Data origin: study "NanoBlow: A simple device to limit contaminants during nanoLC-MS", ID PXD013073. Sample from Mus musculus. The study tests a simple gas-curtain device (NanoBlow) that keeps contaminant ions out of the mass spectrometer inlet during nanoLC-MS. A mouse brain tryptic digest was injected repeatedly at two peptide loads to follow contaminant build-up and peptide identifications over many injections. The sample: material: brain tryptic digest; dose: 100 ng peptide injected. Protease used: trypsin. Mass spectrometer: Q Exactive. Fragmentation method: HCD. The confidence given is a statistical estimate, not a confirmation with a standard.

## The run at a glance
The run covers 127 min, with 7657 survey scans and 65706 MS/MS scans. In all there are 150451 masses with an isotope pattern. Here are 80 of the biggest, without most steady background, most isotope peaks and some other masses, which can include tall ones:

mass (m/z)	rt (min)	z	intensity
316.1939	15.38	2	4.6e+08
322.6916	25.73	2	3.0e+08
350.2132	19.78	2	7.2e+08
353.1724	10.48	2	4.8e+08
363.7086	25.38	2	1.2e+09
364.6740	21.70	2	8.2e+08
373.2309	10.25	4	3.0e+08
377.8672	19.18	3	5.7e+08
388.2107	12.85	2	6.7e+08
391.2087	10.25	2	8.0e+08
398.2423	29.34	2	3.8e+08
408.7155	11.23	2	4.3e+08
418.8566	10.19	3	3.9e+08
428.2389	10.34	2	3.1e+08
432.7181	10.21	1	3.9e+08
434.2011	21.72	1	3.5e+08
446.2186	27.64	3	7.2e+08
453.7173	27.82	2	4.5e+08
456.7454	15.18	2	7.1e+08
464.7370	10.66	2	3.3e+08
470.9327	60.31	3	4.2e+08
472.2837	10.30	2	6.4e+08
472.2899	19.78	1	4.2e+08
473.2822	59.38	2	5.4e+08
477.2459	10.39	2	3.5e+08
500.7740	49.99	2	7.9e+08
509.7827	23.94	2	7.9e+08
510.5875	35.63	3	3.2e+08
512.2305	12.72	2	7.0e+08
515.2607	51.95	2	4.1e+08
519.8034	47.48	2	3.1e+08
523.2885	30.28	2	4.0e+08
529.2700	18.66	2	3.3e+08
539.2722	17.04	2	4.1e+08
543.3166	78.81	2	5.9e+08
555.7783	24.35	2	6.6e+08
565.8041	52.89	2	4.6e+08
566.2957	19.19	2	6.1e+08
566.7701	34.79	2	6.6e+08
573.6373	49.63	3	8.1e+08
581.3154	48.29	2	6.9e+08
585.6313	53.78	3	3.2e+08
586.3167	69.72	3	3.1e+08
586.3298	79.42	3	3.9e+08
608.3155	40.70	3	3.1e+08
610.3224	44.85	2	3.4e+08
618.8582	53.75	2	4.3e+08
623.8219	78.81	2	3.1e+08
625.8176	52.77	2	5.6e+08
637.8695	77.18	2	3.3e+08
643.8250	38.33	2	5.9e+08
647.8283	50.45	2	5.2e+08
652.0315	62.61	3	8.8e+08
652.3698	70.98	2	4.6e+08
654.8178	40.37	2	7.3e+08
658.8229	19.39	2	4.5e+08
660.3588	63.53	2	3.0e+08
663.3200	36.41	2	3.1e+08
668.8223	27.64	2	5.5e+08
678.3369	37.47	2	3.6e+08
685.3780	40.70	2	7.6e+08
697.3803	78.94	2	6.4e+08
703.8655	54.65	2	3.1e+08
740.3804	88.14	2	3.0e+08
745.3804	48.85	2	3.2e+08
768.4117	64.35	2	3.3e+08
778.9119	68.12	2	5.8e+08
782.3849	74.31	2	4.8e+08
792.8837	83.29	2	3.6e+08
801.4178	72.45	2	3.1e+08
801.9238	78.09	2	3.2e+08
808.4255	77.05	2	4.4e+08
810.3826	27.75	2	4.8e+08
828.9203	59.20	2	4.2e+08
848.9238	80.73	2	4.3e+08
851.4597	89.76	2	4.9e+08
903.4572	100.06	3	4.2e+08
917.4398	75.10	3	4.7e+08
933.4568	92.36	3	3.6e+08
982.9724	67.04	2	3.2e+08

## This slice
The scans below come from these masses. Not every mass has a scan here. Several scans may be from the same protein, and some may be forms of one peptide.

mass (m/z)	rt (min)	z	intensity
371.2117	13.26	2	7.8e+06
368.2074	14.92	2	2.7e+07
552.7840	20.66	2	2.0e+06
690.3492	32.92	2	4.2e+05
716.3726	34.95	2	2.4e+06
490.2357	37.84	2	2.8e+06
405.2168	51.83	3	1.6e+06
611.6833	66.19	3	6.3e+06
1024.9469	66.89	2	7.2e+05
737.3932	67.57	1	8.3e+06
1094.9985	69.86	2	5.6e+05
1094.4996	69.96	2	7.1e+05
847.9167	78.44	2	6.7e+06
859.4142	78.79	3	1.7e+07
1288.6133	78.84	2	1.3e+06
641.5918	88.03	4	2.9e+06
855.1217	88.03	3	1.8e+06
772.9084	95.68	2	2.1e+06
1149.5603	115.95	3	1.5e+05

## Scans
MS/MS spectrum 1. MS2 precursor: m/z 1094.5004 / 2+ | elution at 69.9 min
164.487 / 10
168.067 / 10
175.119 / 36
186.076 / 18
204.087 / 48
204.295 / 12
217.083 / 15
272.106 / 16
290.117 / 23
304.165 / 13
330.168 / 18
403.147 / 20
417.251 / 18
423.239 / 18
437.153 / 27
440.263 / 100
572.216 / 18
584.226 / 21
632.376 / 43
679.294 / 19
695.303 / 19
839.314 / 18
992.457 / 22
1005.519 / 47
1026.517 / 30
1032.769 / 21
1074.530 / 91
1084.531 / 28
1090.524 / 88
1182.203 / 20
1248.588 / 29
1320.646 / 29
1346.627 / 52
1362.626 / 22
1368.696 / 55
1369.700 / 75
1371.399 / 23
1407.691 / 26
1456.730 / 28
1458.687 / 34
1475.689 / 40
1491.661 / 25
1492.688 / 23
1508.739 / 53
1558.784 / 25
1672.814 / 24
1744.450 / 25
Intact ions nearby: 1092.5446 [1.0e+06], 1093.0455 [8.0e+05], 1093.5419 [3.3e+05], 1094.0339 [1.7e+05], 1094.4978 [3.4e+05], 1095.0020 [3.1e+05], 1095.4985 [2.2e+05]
ID: ASMMYLENGTPDTAAM(+15.99)ALER
Probability correct: 90%
Protein: Gamma-soluble NSF attachment protein (Napg, Q9CWZ7)
Peak identities: y1 = 175.119, y2 = 304.165, y3 = 417.251, y10 = 1090.524, y12 = 1248.588, y13 = 1362.626, y14 = 1491.661, b3 = 290.117, b5 = 584.226, y10-CH4SO = 1026.517, b3-H2O = 272.106, b4-H2O = 403.147, b6-H2O = 679.294

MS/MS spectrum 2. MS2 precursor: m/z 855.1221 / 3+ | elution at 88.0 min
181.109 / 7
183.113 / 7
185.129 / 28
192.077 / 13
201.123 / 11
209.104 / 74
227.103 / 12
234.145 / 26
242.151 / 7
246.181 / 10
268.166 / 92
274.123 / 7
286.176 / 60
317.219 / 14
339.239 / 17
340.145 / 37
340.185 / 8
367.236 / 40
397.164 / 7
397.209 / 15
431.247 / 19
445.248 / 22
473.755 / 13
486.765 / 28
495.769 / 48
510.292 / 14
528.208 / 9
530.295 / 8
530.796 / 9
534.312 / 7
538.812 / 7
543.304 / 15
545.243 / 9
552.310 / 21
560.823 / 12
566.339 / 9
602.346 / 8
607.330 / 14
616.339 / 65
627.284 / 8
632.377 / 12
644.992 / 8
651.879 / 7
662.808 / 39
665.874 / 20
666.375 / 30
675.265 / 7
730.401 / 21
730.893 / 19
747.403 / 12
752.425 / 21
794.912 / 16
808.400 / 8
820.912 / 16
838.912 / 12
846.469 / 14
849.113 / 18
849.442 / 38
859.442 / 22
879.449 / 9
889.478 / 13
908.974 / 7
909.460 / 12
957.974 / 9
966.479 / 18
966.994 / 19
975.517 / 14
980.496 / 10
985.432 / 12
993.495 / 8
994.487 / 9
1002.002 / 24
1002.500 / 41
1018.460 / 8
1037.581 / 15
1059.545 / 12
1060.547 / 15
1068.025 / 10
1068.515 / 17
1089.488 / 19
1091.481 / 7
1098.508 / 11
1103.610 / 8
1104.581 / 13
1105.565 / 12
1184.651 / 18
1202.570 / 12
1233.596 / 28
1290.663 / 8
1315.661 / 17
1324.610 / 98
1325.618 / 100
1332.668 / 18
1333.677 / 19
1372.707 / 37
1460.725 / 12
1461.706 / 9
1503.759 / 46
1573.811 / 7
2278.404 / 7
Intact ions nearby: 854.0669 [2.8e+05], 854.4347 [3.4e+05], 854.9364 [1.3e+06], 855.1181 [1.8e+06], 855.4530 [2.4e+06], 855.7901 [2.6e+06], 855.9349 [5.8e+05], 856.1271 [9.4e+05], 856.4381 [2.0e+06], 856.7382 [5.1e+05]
ID: RPIAQWHTLQVEEEVDAMLAVK
Probability correct: 98%
Protein: Synaptotagmin-1 (Syt1, P46096)
Peak identities: y2 = 246.181, y3 = 317.219, y6 = 632.377, y7 = 747.403, y8 = 846.469, y9 = 975.517, y10 = 1104.581, y11 = 1233.596, y12 = 1332.668, y13 = 1460.725, y14 = 1573.811, b5 = 566.339, b6 = 752.425, b7 = 889.478, b7++ = 445.248, b8++ = 495.769, b9 = 1103.610, b9++ = 552.310, b10++ = 616.339, b11++ = 665.874, b12++ = 730.401, b13++ = 794.912, b14++ = 859.442, b15++ = 908.974, b16++ = 966.479, b17++ = 1002.002, y12-NH3 = 1315.661, b8-H2O++ = 486.765, b9-H2O++ = 543.304, b10-H2O++ = 607.330, b16-NH3++ = 957.974, b17-NH3++ = 993.495, p-H2O+++ = 849.113, p-NH3+++ = 849.442, b11++ isotope = 666.375, b17++ isotope = 1002.500, y12 isotope = 1333.677

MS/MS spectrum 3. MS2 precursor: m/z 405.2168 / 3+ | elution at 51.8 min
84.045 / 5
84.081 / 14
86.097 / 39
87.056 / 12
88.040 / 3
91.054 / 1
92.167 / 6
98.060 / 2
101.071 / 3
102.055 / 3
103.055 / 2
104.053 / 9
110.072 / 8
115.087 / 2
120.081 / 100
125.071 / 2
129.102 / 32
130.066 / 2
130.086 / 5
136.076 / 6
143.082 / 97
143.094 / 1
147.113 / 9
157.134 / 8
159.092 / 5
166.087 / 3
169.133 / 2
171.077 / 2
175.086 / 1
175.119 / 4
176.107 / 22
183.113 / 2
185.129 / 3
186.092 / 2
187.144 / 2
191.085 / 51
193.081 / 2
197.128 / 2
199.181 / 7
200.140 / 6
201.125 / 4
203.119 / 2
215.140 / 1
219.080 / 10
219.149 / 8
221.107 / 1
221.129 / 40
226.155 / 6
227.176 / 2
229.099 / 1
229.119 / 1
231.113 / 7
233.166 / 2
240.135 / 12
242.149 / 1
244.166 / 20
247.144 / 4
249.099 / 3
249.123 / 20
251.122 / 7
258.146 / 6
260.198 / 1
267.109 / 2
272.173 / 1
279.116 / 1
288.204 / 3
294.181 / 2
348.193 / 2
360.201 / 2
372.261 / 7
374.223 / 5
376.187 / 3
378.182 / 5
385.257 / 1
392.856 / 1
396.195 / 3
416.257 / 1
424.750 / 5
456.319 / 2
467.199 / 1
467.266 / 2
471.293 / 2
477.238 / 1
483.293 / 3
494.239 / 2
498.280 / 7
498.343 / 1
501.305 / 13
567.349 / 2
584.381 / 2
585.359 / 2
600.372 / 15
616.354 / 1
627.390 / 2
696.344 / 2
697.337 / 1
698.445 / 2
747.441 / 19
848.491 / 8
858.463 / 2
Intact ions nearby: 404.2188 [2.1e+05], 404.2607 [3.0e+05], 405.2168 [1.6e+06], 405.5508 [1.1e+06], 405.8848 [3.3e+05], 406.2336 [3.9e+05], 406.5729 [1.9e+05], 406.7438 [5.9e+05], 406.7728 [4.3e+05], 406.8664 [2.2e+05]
ID: SMFTFVEKPK
Probability correct: 99%
Protein: Synaptopodin (Synpo, Q8CC35)
Peak identities: y1 = 147.113, y2 = 244.166, y3 = 372.261, y4 = 501.305, y5 = 600.372, y6 = 747.441, y6++ = 374.223, y7 = 848.491, y7++ = 424.750, y8++ = 498.280, b2 = 219.080, b4 = 467.199, y1-H2O = 129.102, y1-NH3 = 130.086, y2-H2O = 226.155, y4-H2O = 483.293, y4-H2O++ = 242.149, a2 = 191.085, internal-TFV = 348.193, internal-FVE = 376.187, internal-FTF-H2O = 378.182, internal-FTF = 396.195, internal-TFVE = 477.238, immonium E-H2O = 84.045, immonium K-NH3 = 84.081, immonium E = 102.055, immonium M = 104.053, immonium F = 120.081

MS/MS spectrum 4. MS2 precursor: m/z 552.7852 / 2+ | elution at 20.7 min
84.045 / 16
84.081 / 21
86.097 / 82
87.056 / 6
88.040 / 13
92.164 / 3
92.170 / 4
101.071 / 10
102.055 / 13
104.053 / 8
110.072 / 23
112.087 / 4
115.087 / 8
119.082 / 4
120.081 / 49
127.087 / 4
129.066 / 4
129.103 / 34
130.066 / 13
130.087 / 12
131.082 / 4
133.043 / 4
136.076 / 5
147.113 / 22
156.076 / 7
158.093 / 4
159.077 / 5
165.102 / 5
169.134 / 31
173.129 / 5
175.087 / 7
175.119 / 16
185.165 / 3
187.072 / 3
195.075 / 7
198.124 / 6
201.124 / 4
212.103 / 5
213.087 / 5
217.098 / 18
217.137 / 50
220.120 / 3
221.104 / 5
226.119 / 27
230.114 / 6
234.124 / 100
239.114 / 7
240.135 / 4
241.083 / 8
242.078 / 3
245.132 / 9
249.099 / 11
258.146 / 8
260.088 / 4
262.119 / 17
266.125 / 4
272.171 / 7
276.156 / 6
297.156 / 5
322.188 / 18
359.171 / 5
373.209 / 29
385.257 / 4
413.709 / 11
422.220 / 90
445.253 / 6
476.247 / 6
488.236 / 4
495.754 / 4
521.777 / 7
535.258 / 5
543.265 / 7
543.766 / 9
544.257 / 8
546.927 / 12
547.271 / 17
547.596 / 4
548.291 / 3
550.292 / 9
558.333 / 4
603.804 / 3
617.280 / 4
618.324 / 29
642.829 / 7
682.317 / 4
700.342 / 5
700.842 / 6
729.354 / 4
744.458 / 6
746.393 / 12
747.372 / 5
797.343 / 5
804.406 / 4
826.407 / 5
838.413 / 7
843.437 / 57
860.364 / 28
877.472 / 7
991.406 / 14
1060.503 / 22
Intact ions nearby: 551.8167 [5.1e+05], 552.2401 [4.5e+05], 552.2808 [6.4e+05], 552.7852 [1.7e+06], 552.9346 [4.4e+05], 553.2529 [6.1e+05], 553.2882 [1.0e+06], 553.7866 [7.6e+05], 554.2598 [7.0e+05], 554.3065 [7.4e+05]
ID: NFPQAANGSAK
Probability correct: 90%
Protein: Acyl-protein thioesterase 2 (Lypla2, Q9WTL7)
Peak identities: y1 = 147.113, y5 = 476.247, y7 = 618.324, y9 = 843.437, y9++ = 422.220, y10++ = 495.754, b2 = 262.119, b3 = 359.171, y1-H2O = 129.103, y1-NH3 = 130.087, y2-NH3 = 201.124, y5-NH3++ = 230.114, y8-NH3 = 729.354, y9-NH3 = 826.407, y9-NH3++ = 413.709, a1 = 87.056, a2 = 234.124, p-H2O++ = 543.766, p-NH3++ = 544.257, internal-PQA = 297.156, immonium Q-NH3 = 84.045, immonium K-NH3 = 84.081, immonium Q = 101.071, immonium F = 120.081

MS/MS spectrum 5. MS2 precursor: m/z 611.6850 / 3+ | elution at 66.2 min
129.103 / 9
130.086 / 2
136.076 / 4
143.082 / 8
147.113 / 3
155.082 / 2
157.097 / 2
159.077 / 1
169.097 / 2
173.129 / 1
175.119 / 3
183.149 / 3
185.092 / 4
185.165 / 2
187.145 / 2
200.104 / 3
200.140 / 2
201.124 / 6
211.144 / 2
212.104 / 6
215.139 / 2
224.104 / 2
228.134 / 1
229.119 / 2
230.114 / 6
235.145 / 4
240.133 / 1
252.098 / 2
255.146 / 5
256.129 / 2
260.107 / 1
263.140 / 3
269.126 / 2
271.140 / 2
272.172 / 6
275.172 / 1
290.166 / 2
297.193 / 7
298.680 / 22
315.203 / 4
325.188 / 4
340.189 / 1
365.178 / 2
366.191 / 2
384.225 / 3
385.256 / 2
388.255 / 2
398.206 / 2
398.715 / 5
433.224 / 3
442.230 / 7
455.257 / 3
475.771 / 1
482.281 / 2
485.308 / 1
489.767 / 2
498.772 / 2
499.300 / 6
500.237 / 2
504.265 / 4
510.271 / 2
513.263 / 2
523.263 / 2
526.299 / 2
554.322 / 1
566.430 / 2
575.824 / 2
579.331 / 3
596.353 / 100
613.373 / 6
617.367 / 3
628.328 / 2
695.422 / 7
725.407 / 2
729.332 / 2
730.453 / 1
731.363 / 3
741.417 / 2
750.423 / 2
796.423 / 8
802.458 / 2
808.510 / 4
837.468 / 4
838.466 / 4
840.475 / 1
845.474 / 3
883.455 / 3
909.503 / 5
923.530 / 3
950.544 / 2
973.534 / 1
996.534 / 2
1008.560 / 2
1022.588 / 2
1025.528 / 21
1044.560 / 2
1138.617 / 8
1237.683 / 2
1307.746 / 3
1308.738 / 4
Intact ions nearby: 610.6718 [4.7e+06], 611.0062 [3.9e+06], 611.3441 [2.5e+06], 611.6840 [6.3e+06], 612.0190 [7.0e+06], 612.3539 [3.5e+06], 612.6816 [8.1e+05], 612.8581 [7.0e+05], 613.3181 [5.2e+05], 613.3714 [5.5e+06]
ID: AASPAKPSSLDLVPNLPR
Probability correct: 99%
Protein: Synaptopodin (Synpo, Q8CC35)
Peak identities: y1 = 175.119, y2 = 272.172, y3 = 385.256, y4 = 499.300, y5 = 596.353, y5++ = 298.680, y6 = 695.422, y7 = 808.510, y8 = 923.530, y12 = 1307.746, y15++ = 802.458, b2 = 143.082, b3 = 230.114, b5 = 398.206, b6 = 526.299, b11 = 1025.528, b11++ = 513.263, b12 = 1138.617, b13 = 1237.683, y2-NH3 = 255.146, y5-NH3 = 579.331, y5-NH3++ = 290.166, y16-NH3++ = 837.468, b3-H2O = 212.104, b11-H2O++ = 504.265, internal-SP-CO = 157.097, internal-AS = 159.077, internal-PA = 169.097, internal-SL-CO = 173.129, internal-LP-CO = 183.149, internal-SP = 185.092, internal-AK = 200.140, internal-SL = 201.124, internal-LP = 211.144, internal-NL = 228.134, internal-LD = 229.119, internal-ASP = 256.129, internal-PAK = 297.193, internal-PNL = 325.188, internal-SPAK = 384.225, internal-PSSLD = 500.237

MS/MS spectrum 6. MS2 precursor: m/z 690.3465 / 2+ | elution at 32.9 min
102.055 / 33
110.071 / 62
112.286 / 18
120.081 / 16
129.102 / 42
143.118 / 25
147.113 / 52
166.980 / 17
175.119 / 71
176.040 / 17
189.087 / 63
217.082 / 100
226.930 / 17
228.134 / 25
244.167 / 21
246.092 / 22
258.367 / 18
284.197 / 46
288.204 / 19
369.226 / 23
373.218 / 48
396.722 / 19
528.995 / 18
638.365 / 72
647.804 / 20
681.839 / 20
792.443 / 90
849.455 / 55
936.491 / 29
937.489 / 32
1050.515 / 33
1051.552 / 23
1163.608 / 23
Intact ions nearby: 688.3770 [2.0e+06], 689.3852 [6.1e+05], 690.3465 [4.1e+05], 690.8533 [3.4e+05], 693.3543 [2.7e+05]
ID: SELNSGPGPPAPTR
Probability correct: 90%
Protein: Autophagy-related protein 2 homolog A (Atg2a, Q6P4T0)
Peak identities: y1 = 175.119, y3 = 373.218, y6 = 638.365, y8 = 792.443, y8++ = 396.722, y9 = 849.455, y10 = 936.491, y11 = 1050.515, y12 = 1163.608, b2 = 217.082, a2 = 189.087, p-NH3++ = 681.839, internal-LN = 228.134, immonium E = 102.055, y10 isotope = 937.489

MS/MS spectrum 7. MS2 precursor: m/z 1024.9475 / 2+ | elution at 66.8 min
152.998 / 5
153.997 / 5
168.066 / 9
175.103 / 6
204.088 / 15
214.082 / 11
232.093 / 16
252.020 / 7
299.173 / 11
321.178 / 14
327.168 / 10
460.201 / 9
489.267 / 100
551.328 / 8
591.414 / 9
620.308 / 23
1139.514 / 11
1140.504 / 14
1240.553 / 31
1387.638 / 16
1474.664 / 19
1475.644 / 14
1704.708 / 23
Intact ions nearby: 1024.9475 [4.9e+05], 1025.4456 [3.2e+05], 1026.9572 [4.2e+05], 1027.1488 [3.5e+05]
ID: SGSIDDSFTDFQEMPASSK
Probability correct: 99%
Protein: Synergin gamma (Synrg, Q5SV85)
Peak identities: y3 = 321.178, y5 = 489.267, y6 = 620.308, y10 = 1139.514, y11 = 1240.553, y12 = 1387.638, y13 = 1474.664, y15 = 1704.708, b3 = 232.093, b5 = 460.201, b3-H2O = 214.082, b4-H2O = 327.168

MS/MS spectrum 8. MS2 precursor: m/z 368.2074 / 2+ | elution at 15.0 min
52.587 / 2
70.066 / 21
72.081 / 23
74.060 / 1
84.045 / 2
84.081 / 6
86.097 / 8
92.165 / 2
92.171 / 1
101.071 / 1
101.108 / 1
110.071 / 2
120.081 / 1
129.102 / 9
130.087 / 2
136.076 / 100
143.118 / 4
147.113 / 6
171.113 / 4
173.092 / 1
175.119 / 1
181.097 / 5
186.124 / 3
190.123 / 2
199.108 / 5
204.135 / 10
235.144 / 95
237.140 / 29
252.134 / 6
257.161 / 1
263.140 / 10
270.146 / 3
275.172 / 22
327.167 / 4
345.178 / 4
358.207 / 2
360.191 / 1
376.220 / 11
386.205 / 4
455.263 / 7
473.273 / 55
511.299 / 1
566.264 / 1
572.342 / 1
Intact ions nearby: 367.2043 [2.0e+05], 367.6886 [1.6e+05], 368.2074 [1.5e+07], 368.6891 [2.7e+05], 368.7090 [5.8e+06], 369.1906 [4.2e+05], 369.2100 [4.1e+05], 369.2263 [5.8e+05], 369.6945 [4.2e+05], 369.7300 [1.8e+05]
ID: YVPTAGK
Probability correct: 99%
Protein: Synaptotagmin-1 (Syt1, P46096) (or a close relative)
Peak identities: y1 = 147.113, y2 = 204.135, y3 = 275.172, y4 = 376.220, y5 = 473.273, y5++ = 237.140, y6 = 572.342, b2 = 263.140, b3 = 360.191, y1-H2O = 129.102, y1-NH3 = 130.087, y2-H2O = 186.124, y3-H2O = 257.161, y4-H2O = 358.207, y5-H2O = 455.263, a2 = 235.144, internal-PT-CO = 171.113, internal-TA = 173.092, internal-PT-H2O = 181.097, internal-PT = 199.108, internal-PTA-H2O = 252.134, internal-PTA = 270.146, internal-PTAG = 327.167, immonium P = 70.066, immonium V = 72.081, immonium T = 74.060, immonium K-NH3 = 84.081, immonium K = 101.108, immonium Y = 136.076

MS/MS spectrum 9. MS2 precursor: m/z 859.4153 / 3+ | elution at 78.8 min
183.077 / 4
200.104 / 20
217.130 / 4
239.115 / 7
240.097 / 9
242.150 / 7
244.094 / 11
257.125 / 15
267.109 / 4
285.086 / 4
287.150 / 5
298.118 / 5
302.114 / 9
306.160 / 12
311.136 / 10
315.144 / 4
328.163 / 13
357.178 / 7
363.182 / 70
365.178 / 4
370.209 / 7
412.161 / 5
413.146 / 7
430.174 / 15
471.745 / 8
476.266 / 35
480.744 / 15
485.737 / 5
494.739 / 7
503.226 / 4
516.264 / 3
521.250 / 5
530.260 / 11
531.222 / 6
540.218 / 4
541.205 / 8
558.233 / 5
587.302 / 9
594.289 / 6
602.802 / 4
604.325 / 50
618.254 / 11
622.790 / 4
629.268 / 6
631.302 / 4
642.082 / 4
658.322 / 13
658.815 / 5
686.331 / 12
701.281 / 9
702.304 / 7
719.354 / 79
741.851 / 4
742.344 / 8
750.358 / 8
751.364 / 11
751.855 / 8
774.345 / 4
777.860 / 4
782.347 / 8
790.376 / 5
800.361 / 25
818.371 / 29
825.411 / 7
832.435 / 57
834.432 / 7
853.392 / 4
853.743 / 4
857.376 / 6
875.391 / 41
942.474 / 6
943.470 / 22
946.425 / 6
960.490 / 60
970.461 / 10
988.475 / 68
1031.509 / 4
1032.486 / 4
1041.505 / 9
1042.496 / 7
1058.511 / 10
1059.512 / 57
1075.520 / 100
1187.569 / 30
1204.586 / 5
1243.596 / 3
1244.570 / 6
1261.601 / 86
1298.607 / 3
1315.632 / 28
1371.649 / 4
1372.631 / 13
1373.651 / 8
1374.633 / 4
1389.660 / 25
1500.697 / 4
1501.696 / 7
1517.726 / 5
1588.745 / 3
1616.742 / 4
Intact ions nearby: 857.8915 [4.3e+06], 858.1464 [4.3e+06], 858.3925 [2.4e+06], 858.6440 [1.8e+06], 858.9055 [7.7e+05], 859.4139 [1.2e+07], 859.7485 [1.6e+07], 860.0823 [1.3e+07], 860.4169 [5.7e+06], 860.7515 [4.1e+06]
ID: YTEHSTVGLAQQWDQLDQLGMR
Probability correct: 99%
Protein: Spectrin alpha chain, non-erythrocytic 1 (Sptan1, P16546)
Peak identities: y2 = 306.160, y3 = 363.182, y4 = 476.266, y5 = 604.325, y6 = 719.354, y7 = 832.435, y8 = 960.490, y9 = 1075.520, y10 = 1261.601, y10++ = 631.302, y11 = 1389.660, y12 = 1517.726, y13 = 1588.745, b4 = 531.222, b5 = 618.254, b7 = 818.371, b8 = 875.391, b9 = 988.475, b9++ = 494.739, b10 = 1059.512, b10++ = 530.260, b11 = 1187.569, b11++ = 594.289, b12 = 1315.632, b12++ = 658.322, b13 = 1501.696, b13++ = 751.364, b14 = 1616.742, y5-NH3 = 587.302, y8-H2O = 942.474, y8-NH3 = 943.470, y8-H2O++ = 471.745, y10-H2O = 1243.596, y10-NH3 = 1244.570, y10-NH3++ = 622.790, y11-H2O = 1371.649, y11-NH3 = 1372.631, y11-H2O++ = 686.331, y12-NH3 = 1500.697, y12-H2O++ = 750.358, b6-H2O = 701.281, b7-H2O = 800.361, b8-H2O = 857.376, b9-H2O = 970.461, b9-H2O++ = 485.737, b10-H2O = 1041.505, b10-H2O++ = 521.250, b12-NH3 = 1298.607, b13-H2O++ = 742.344, a4 = 503.226, a7 = 790.376, p-NH3+++ = 853.743, internal-AQ = 200.104, internal-EH-CO = 239.115, internal-QL = 242.150, internal-DQ = 244.094, internal-QQ = 257.125, internal-EH = 267.109, internal-QW-CO = 287.150, internal-WD = 302.114, internal-QW = 315.144, internal-AQQ = 328.163, internal-DQL = 357.178, internal-GLAQ = 370.209, internal-QWD = 430.174, internal-QQWD = 558.233

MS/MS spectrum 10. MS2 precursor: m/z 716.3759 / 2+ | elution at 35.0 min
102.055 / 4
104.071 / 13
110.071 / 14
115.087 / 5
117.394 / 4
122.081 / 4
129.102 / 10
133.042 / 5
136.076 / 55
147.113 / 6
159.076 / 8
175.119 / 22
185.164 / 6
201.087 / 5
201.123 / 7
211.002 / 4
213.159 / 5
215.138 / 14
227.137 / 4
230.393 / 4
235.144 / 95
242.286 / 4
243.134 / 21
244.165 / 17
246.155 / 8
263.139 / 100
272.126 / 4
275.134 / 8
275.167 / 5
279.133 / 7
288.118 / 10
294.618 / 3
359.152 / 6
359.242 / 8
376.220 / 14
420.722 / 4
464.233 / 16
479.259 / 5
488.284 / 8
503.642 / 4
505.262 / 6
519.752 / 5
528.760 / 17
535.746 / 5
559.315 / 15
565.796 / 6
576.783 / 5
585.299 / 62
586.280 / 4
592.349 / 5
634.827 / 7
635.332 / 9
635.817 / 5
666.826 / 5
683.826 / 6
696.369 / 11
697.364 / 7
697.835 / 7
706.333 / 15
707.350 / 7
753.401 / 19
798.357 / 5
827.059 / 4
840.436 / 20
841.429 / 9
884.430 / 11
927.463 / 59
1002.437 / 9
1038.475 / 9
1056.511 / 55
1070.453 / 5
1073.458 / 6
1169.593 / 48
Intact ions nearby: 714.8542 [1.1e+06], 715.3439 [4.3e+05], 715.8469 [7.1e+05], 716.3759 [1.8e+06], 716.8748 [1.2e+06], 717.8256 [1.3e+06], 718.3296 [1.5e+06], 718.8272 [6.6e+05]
ID: YVIESSGHAELAR
Probability correct: 90%
Protein: Synaptopodin (Synpo, Q8CC35)
Peak identities: y1 = 175.119, y2 = 246.155, y3 = 359.242, y4 = 488.284, y5 = 559.315, y6 = 696.369, y7 = 753.401, y8 = 840.436, y8++ = 420.722, y9 = 927.463, y9++ = 464.233, y10 = 1056.511, y10++ = 528.760, y11 = 1169.593, y11++ = 585.299, y12++ = 634.827, b2 = 263.139, b3 = 376.220, b4 = 505.262, y10-H2O++ = 519.752, y11-NH3++ = 576.783, a2 = 235.144, p-H2O++ = 707.350, internal-VI-CO = 185.164, internal-AE = 201.087, internal-VI = 213.159, internal-IE-CO = 215.138, internal-IE = 243.134, immonium E = 102.055, immonium H = 110.071, immonium Y = 136.076, y12++ isotope = 635.332

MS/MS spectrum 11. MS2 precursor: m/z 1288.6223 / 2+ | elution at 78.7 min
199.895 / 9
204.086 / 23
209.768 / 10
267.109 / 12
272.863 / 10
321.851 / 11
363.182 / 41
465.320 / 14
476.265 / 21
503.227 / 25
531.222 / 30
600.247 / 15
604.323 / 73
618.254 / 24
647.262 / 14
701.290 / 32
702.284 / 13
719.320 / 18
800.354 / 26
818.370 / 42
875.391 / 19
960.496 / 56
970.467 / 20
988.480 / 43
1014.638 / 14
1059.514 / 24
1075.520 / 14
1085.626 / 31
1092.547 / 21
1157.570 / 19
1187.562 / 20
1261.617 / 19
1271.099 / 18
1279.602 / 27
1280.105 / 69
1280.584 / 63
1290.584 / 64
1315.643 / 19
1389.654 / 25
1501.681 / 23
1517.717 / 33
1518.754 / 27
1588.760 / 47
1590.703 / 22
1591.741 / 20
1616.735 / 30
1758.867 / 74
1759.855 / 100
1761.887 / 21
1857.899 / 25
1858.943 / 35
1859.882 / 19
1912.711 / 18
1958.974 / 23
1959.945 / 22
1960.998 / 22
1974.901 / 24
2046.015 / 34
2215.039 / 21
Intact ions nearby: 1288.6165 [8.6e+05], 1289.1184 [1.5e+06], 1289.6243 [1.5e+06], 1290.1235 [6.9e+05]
Same neutral mass as scan 9, at another charge and at about the same time. The peaks in common include scan 9's y4, y5, y8, y9, y10, y11, y12 and y13.
ID: YTEHSTVGLAQQWDQLDQLGMR
Probability correct: 99%
Protein: Spectrin alpha chain, non-erythrocytic 1 (Sptan1, P16546)
Peak identities: y3 = 363.182, y4 = 476.265, y5 = 604.323, y8 = 960.496, y9 = 1075.520, y10 = 1261.617, y11 = 1389.654, y12 = 1517.717, y13 = 1588.760, y15 = 1758.867, y17 = 1958.974, y18 = 2046.015, b4 = 531.222, b5 = 618.254, b7 = 818.370, b8 = 875.391, b9 = 988.480, b10 = 1059.514, b11 = 1187.562, b12 = 1315.643, b14 = 1616.735, b16 = 1857.899, b5-H2O = 600.247, b6-H2O = 701.290, b7-H2O = 800.354, b9-H2O = 970.467, a4 = 503.227, p-H2O++ = 1279.602, p-NH3++ = 1280.105, internal-EH = 267.109, y15 isotope = 1759.855

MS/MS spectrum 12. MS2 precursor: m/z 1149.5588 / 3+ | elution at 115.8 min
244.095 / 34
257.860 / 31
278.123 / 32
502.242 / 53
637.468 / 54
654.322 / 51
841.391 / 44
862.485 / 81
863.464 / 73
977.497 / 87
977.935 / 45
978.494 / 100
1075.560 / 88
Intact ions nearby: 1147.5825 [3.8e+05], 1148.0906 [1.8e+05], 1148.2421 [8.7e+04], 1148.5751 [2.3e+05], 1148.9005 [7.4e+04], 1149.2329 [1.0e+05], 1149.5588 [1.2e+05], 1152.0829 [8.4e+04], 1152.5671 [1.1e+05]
ID: IKQHLENDPGSNEDADIPKGYM(+15.99)DLMPFINK as its M+1 isotope
Probability correct: 30%
Runners-up: IKQHLENDP(+15.99)GSNEDADIPKGYMDLMPFINK as its M+1 isotope - 20%; IKQHLENDPGSN(+0.98)EDADIPKGYM(+15.99)DLMPFINK - 5%; something else - 45%
Protein: Thioredoxin-like protein 1 (Txnl1, Q8CDN6), if the peptide is right
Peak identities, taking the likeliest candidate: y7 = 862.485, y8 = 977.497, b7 = 863.464, b8 = 978.494, b9 = 1075.560

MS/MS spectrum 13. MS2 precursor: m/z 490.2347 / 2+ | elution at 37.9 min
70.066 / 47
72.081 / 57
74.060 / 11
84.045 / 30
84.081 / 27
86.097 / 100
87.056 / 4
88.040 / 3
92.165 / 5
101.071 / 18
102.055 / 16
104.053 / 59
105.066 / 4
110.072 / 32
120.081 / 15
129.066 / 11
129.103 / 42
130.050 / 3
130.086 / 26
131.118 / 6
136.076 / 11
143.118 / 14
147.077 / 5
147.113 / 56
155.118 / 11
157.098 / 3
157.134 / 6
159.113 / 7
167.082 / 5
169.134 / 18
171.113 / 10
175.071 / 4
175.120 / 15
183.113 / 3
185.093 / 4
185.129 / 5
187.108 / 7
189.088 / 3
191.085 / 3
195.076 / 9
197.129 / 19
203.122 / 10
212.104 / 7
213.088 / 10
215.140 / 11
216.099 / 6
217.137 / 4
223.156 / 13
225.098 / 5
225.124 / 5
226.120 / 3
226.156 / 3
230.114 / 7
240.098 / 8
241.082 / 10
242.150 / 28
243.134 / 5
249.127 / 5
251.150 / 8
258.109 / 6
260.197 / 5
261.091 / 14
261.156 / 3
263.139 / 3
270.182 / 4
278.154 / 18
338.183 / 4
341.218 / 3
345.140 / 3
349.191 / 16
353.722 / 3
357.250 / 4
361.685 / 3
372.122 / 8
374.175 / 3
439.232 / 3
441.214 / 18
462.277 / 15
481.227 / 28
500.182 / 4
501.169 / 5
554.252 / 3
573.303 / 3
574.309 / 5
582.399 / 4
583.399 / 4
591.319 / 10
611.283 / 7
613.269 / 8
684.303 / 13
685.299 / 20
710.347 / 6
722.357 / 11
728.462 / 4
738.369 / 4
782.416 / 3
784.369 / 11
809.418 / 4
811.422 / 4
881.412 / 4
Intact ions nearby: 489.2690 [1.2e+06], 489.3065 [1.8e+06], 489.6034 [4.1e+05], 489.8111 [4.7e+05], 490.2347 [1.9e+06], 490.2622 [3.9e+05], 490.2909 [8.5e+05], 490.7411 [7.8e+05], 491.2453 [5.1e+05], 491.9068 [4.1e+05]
ID: QEMELAMK
Probability correct: 99%
Protein: Protein RUFY3 (Rufy3, Q9D394)
Peak identities: y1 = 147.113, y2 = 278.154, y3 = 349.191, y4 = 462.277, y5 = 591.319, y6 = 722.357, y6++ = 361.685, b2 = 258.109, y1-H2O = 129.103, y1-NH3 = 130.086, y5-H2O = 573.303, b2-H2O = 240.098, b2-NH3 = 241.082, b3-NH3 = 372.122, b4-H2O = 500.182, b4-NH3 = 501.169, b5-H2O = 613.269, b6-H2O = 684.303, a1 = 101.071, a2 = 230.114, p-H2O++ = 481.227, internal-MEL = 374.175, immonium E-H2O = 84.045, immonium K-NH3 = 84.081, immonium L/I = 86.097, immonium E = 102.055, immonium M = 104.053
Likely also present: GIVVYTGDR (2+), giving b2 = 171.113, y1 = 175.120, b3 = 270.182, y5 = 611.283, y6 = 710.347, y7 = 809.418

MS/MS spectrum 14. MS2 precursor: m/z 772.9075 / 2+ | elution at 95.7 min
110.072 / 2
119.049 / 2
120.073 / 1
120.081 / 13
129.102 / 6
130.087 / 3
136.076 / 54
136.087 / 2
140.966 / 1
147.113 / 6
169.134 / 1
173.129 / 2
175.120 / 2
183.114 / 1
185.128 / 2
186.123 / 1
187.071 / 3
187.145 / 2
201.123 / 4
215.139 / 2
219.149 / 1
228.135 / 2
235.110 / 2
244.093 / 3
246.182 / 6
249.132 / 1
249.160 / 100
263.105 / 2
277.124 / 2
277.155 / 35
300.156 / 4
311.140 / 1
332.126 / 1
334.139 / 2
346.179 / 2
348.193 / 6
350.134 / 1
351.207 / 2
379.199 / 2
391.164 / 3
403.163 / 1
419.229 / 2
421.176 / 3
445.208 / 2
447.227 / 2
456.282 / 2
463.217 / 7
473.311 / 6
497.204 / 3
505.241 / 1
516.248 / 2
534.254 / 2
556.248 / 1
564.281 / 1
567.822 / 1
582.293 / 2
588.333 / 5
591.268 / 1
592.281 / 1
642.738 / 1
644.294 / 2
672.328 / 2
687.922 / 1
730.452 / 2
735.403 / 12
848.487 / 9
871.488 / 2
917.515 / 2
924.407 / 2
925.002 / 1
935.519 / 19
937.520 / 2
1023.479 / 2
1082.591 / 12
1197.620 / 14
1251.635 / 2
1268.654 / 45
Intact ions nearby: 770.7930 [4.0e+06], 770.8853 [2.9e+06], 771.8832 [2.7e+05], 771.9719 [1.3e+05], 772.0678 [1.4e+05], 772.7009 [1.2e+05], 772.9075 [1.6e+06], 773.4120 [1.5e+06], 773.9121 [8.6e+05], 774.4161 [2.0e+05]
ID: YIADFSLFDQVVK
Probability correct: 99%
Protein: ATP-sensitive inward rectifier potassium channel 10 (Kcnj10, Q9JM63)
Peak identities: y1 = 147.113, y2 = 246.182, y4 = 473.311, y5 = 588.333, y6 = 735.403, y7 = 848.487, y8 = 935.519, y9 = 1082.591, y10 = 1197.620, y11 = 1268.654, b2 = 277.155, b3 = 348.193, b4 = 463.217, y1-H2O = 129.102, y1-NH3 = 130.087, y4-NH3 = 456.282, y8-H2O = 917.515, y11-NH3 = 1251.635, b4-H2O = 445.208, b5-H2O = 592.281, a2 = 249.160, internal-SL-CO = 173.129, internal-SL-H2O = 183.114, internal-IA = 185.128, internal-AD = 187.071, internal-SL = 201.123, internal-QV = 228.135, internal-FS = 235.110, internal-DQ = 244.093, internal-DF = 263.105, internal-IAD = 300.156, internal-DFS-H2O = 332.126, internal-ADF = 334.139, internal-DFS = 350.134, internal-FDQ = 391.164, internal-ADFS = 421.176, internal-IADF = 447.227, immonium F = 120.081, immonium Y = 136.076

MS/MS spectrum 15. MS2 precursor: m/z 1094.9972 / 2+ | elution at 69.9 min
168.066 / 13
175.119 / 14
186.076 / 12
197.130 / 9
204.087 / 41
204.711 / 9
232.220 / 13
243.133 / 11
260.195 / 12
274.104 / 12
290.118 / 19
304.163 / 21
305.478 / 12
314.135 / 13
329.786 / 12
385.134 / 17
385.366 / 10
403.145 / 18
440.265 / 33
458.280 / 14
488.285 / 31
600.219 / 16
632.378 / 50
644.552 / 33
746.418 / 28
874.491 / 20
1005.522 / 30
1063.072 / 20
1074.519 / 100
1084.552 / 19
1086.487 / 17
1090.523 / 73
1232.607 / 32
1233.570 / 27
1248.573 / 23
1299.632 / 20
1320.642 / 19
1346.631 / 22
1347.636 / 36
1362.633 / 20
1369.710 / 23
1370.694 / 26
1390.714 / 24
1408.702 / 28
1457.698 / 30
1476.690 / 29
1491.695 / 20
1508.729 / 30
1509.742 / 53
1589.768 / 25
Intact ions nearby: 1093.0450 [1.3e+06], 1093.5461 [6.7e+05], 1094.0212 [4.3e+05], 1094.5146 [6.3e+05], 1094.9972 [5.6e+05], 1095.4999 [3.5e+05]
ID: ASMMYLENGTPDTAAM(+15.99)ALER as its M+1 isotope
Probability correct: 65%
Runners-up: ASMM(+15.99)YLENGTPDTAAMALER as its M+1 isotope - 20%; something else - 15%
The peaks do not settle the modification site.
Protein: Gamma-soluble NSF attachment protein (Napg, Q9CWZ7)
Peak identities, taking the likeliest candidate: y1 = 175.119, y2 = 304.163, y4 = 488.285, y10 = 1090.523, y13 = 1362.633, b3 = 290.118, b4-H2O = 403.145

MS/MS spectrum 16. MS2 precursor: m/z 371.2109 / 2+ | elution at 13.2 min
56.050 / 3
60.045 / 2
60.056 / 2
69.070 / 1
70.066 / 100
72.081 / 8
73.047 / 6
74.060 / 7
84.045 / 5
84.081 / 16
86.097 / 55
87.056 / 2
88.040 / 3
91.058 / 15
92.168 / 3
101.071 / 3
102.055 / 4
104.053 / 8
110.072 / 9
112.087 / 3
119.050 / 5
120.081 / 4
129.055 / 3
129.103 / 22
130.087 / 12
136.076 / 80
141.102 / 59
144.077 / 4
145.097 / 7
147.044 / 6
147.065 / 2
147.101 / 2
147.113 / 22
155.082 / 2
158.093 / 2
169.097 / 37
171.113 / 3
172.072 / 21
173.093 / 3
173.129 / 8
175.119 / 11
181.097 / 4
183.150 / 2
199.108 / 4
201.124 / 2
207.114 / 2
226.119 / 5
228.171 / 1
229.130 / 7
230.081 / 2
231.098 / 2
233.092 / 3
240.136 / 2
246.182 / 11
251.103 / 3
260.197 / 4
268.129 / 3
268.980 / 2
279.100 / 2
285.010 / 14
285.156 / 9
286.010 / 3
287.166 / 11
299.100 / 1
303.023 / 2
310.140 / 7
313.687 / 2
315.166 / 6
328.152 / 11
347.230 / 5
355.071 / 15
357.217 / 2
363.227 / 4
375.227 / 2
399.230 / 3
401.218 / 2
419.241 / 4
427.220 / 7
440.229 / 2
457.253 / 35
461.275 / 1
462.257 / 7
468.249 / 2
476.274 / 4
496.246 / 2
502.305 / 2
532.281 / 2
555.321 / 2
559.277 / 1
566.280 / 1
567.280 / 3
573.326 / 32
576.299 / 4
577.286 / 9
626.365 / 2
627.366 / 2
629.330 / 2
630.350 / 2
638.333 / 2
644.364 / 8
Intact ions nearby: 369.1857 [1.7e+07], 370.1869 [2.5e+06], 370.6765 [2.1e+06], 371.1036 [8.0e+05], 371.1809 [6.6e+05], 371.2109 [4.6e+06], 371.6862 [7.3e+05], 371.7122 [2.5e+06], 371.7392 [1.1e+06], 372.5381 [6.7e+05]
ID: PAPTEVK
Probability correct: 90%
Runners-up: NGIPANR - 5%
The evidence is split between these peptides.
Peak identities, taking the likeliest candidate: y1 = 147.113, y2 = 246.182, y3 = 375.227, y4 = 476.274, y5 = 573.326, y5++ = 287.166, y6 = 644.364, b2 = 169.097, b5 = 496.246, y1-H2O = 129.103, y1-NH3 = 130.087, y2-H2O = 228.171, y3-H2O = 357.217, y5-H2O = 555.321, a2 = 141.102, a5 = 468.249, internal-PTE-H2O = 310.140, internal-PTE = 328.152, internal-PTEV = 427.220, immonium P = 70.066, immonium V = 72.081, immonium T = 74.060, immonium E-H2O = 84.045, immonium K-NH3 = 84.081, immonium E = 102.055

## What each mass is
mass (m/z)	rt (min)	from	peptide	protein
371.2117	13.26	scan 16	PAPTEVK	-
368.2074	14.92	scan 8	YVPTAGK	Syt1 (or a close relative)
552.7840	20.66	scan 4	NFPQAANGSAK	Lypla2
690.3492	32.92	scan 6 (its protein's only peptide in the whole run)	SELNSGPGPPAPTR	Atg2a (rests on one peptide)
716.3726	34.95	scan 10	YVIESSGHAELAR	Synpo
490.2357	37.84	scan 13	QEMELAMK	Rufy3
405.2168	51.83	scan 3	SMFTFVEKPK	Synpo
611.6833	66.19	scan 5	AASPAKPSSLDLVPNLPR	Synpo
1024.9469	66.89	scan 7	SGSIDDSFTDFQEMPASSK	Synrg
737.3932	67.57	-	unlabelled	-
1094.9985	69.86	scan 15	ASMMYLENGTPDTAAM(+15.99)ALER as its M+1 isotope (site uncertain)	Napg
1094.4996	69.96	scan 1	ASMMYLENGTPDTAAM(+15.99)ALER	Napg
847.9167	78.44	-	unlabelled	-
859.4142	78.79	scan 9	YTEHSTVGLAQQWDQLDQLGMR	Sptan1
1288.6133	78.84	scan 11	YTEHSTVGLAQQWDQLDQLGMR	Sptan1
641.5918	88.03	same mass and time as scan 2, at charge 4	RPIAQWHTLQVEEEVDAMLAVK	Syt1
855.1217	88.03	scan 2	RPIAQWHTLQVEEEVDAMLAVK	Syt1
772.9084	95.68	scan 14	YIADFSLFDQVVK	Kcnj10
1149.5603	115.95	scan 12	IKQHLENDPGSNEDADIPKGYM(+15.99)DLMPFINK as its M+1 isotope (only a guess)	Txnl1, if the peptide is right

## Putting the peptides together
- Scans 2 and 8: 2 peptides of Synaptotagmin-1 (Syt1, P46096). These scans cover residues 282-288 and 399-420 of its 421 residues. 1 of the peptides could also come from a close relative.
- Scans 3, 5 and 10: 3 peptides of Synaptopodin (Synpo, Q8CC35). These scans cover residues 610-619, 725-737 and 831-848 of its 929 residues.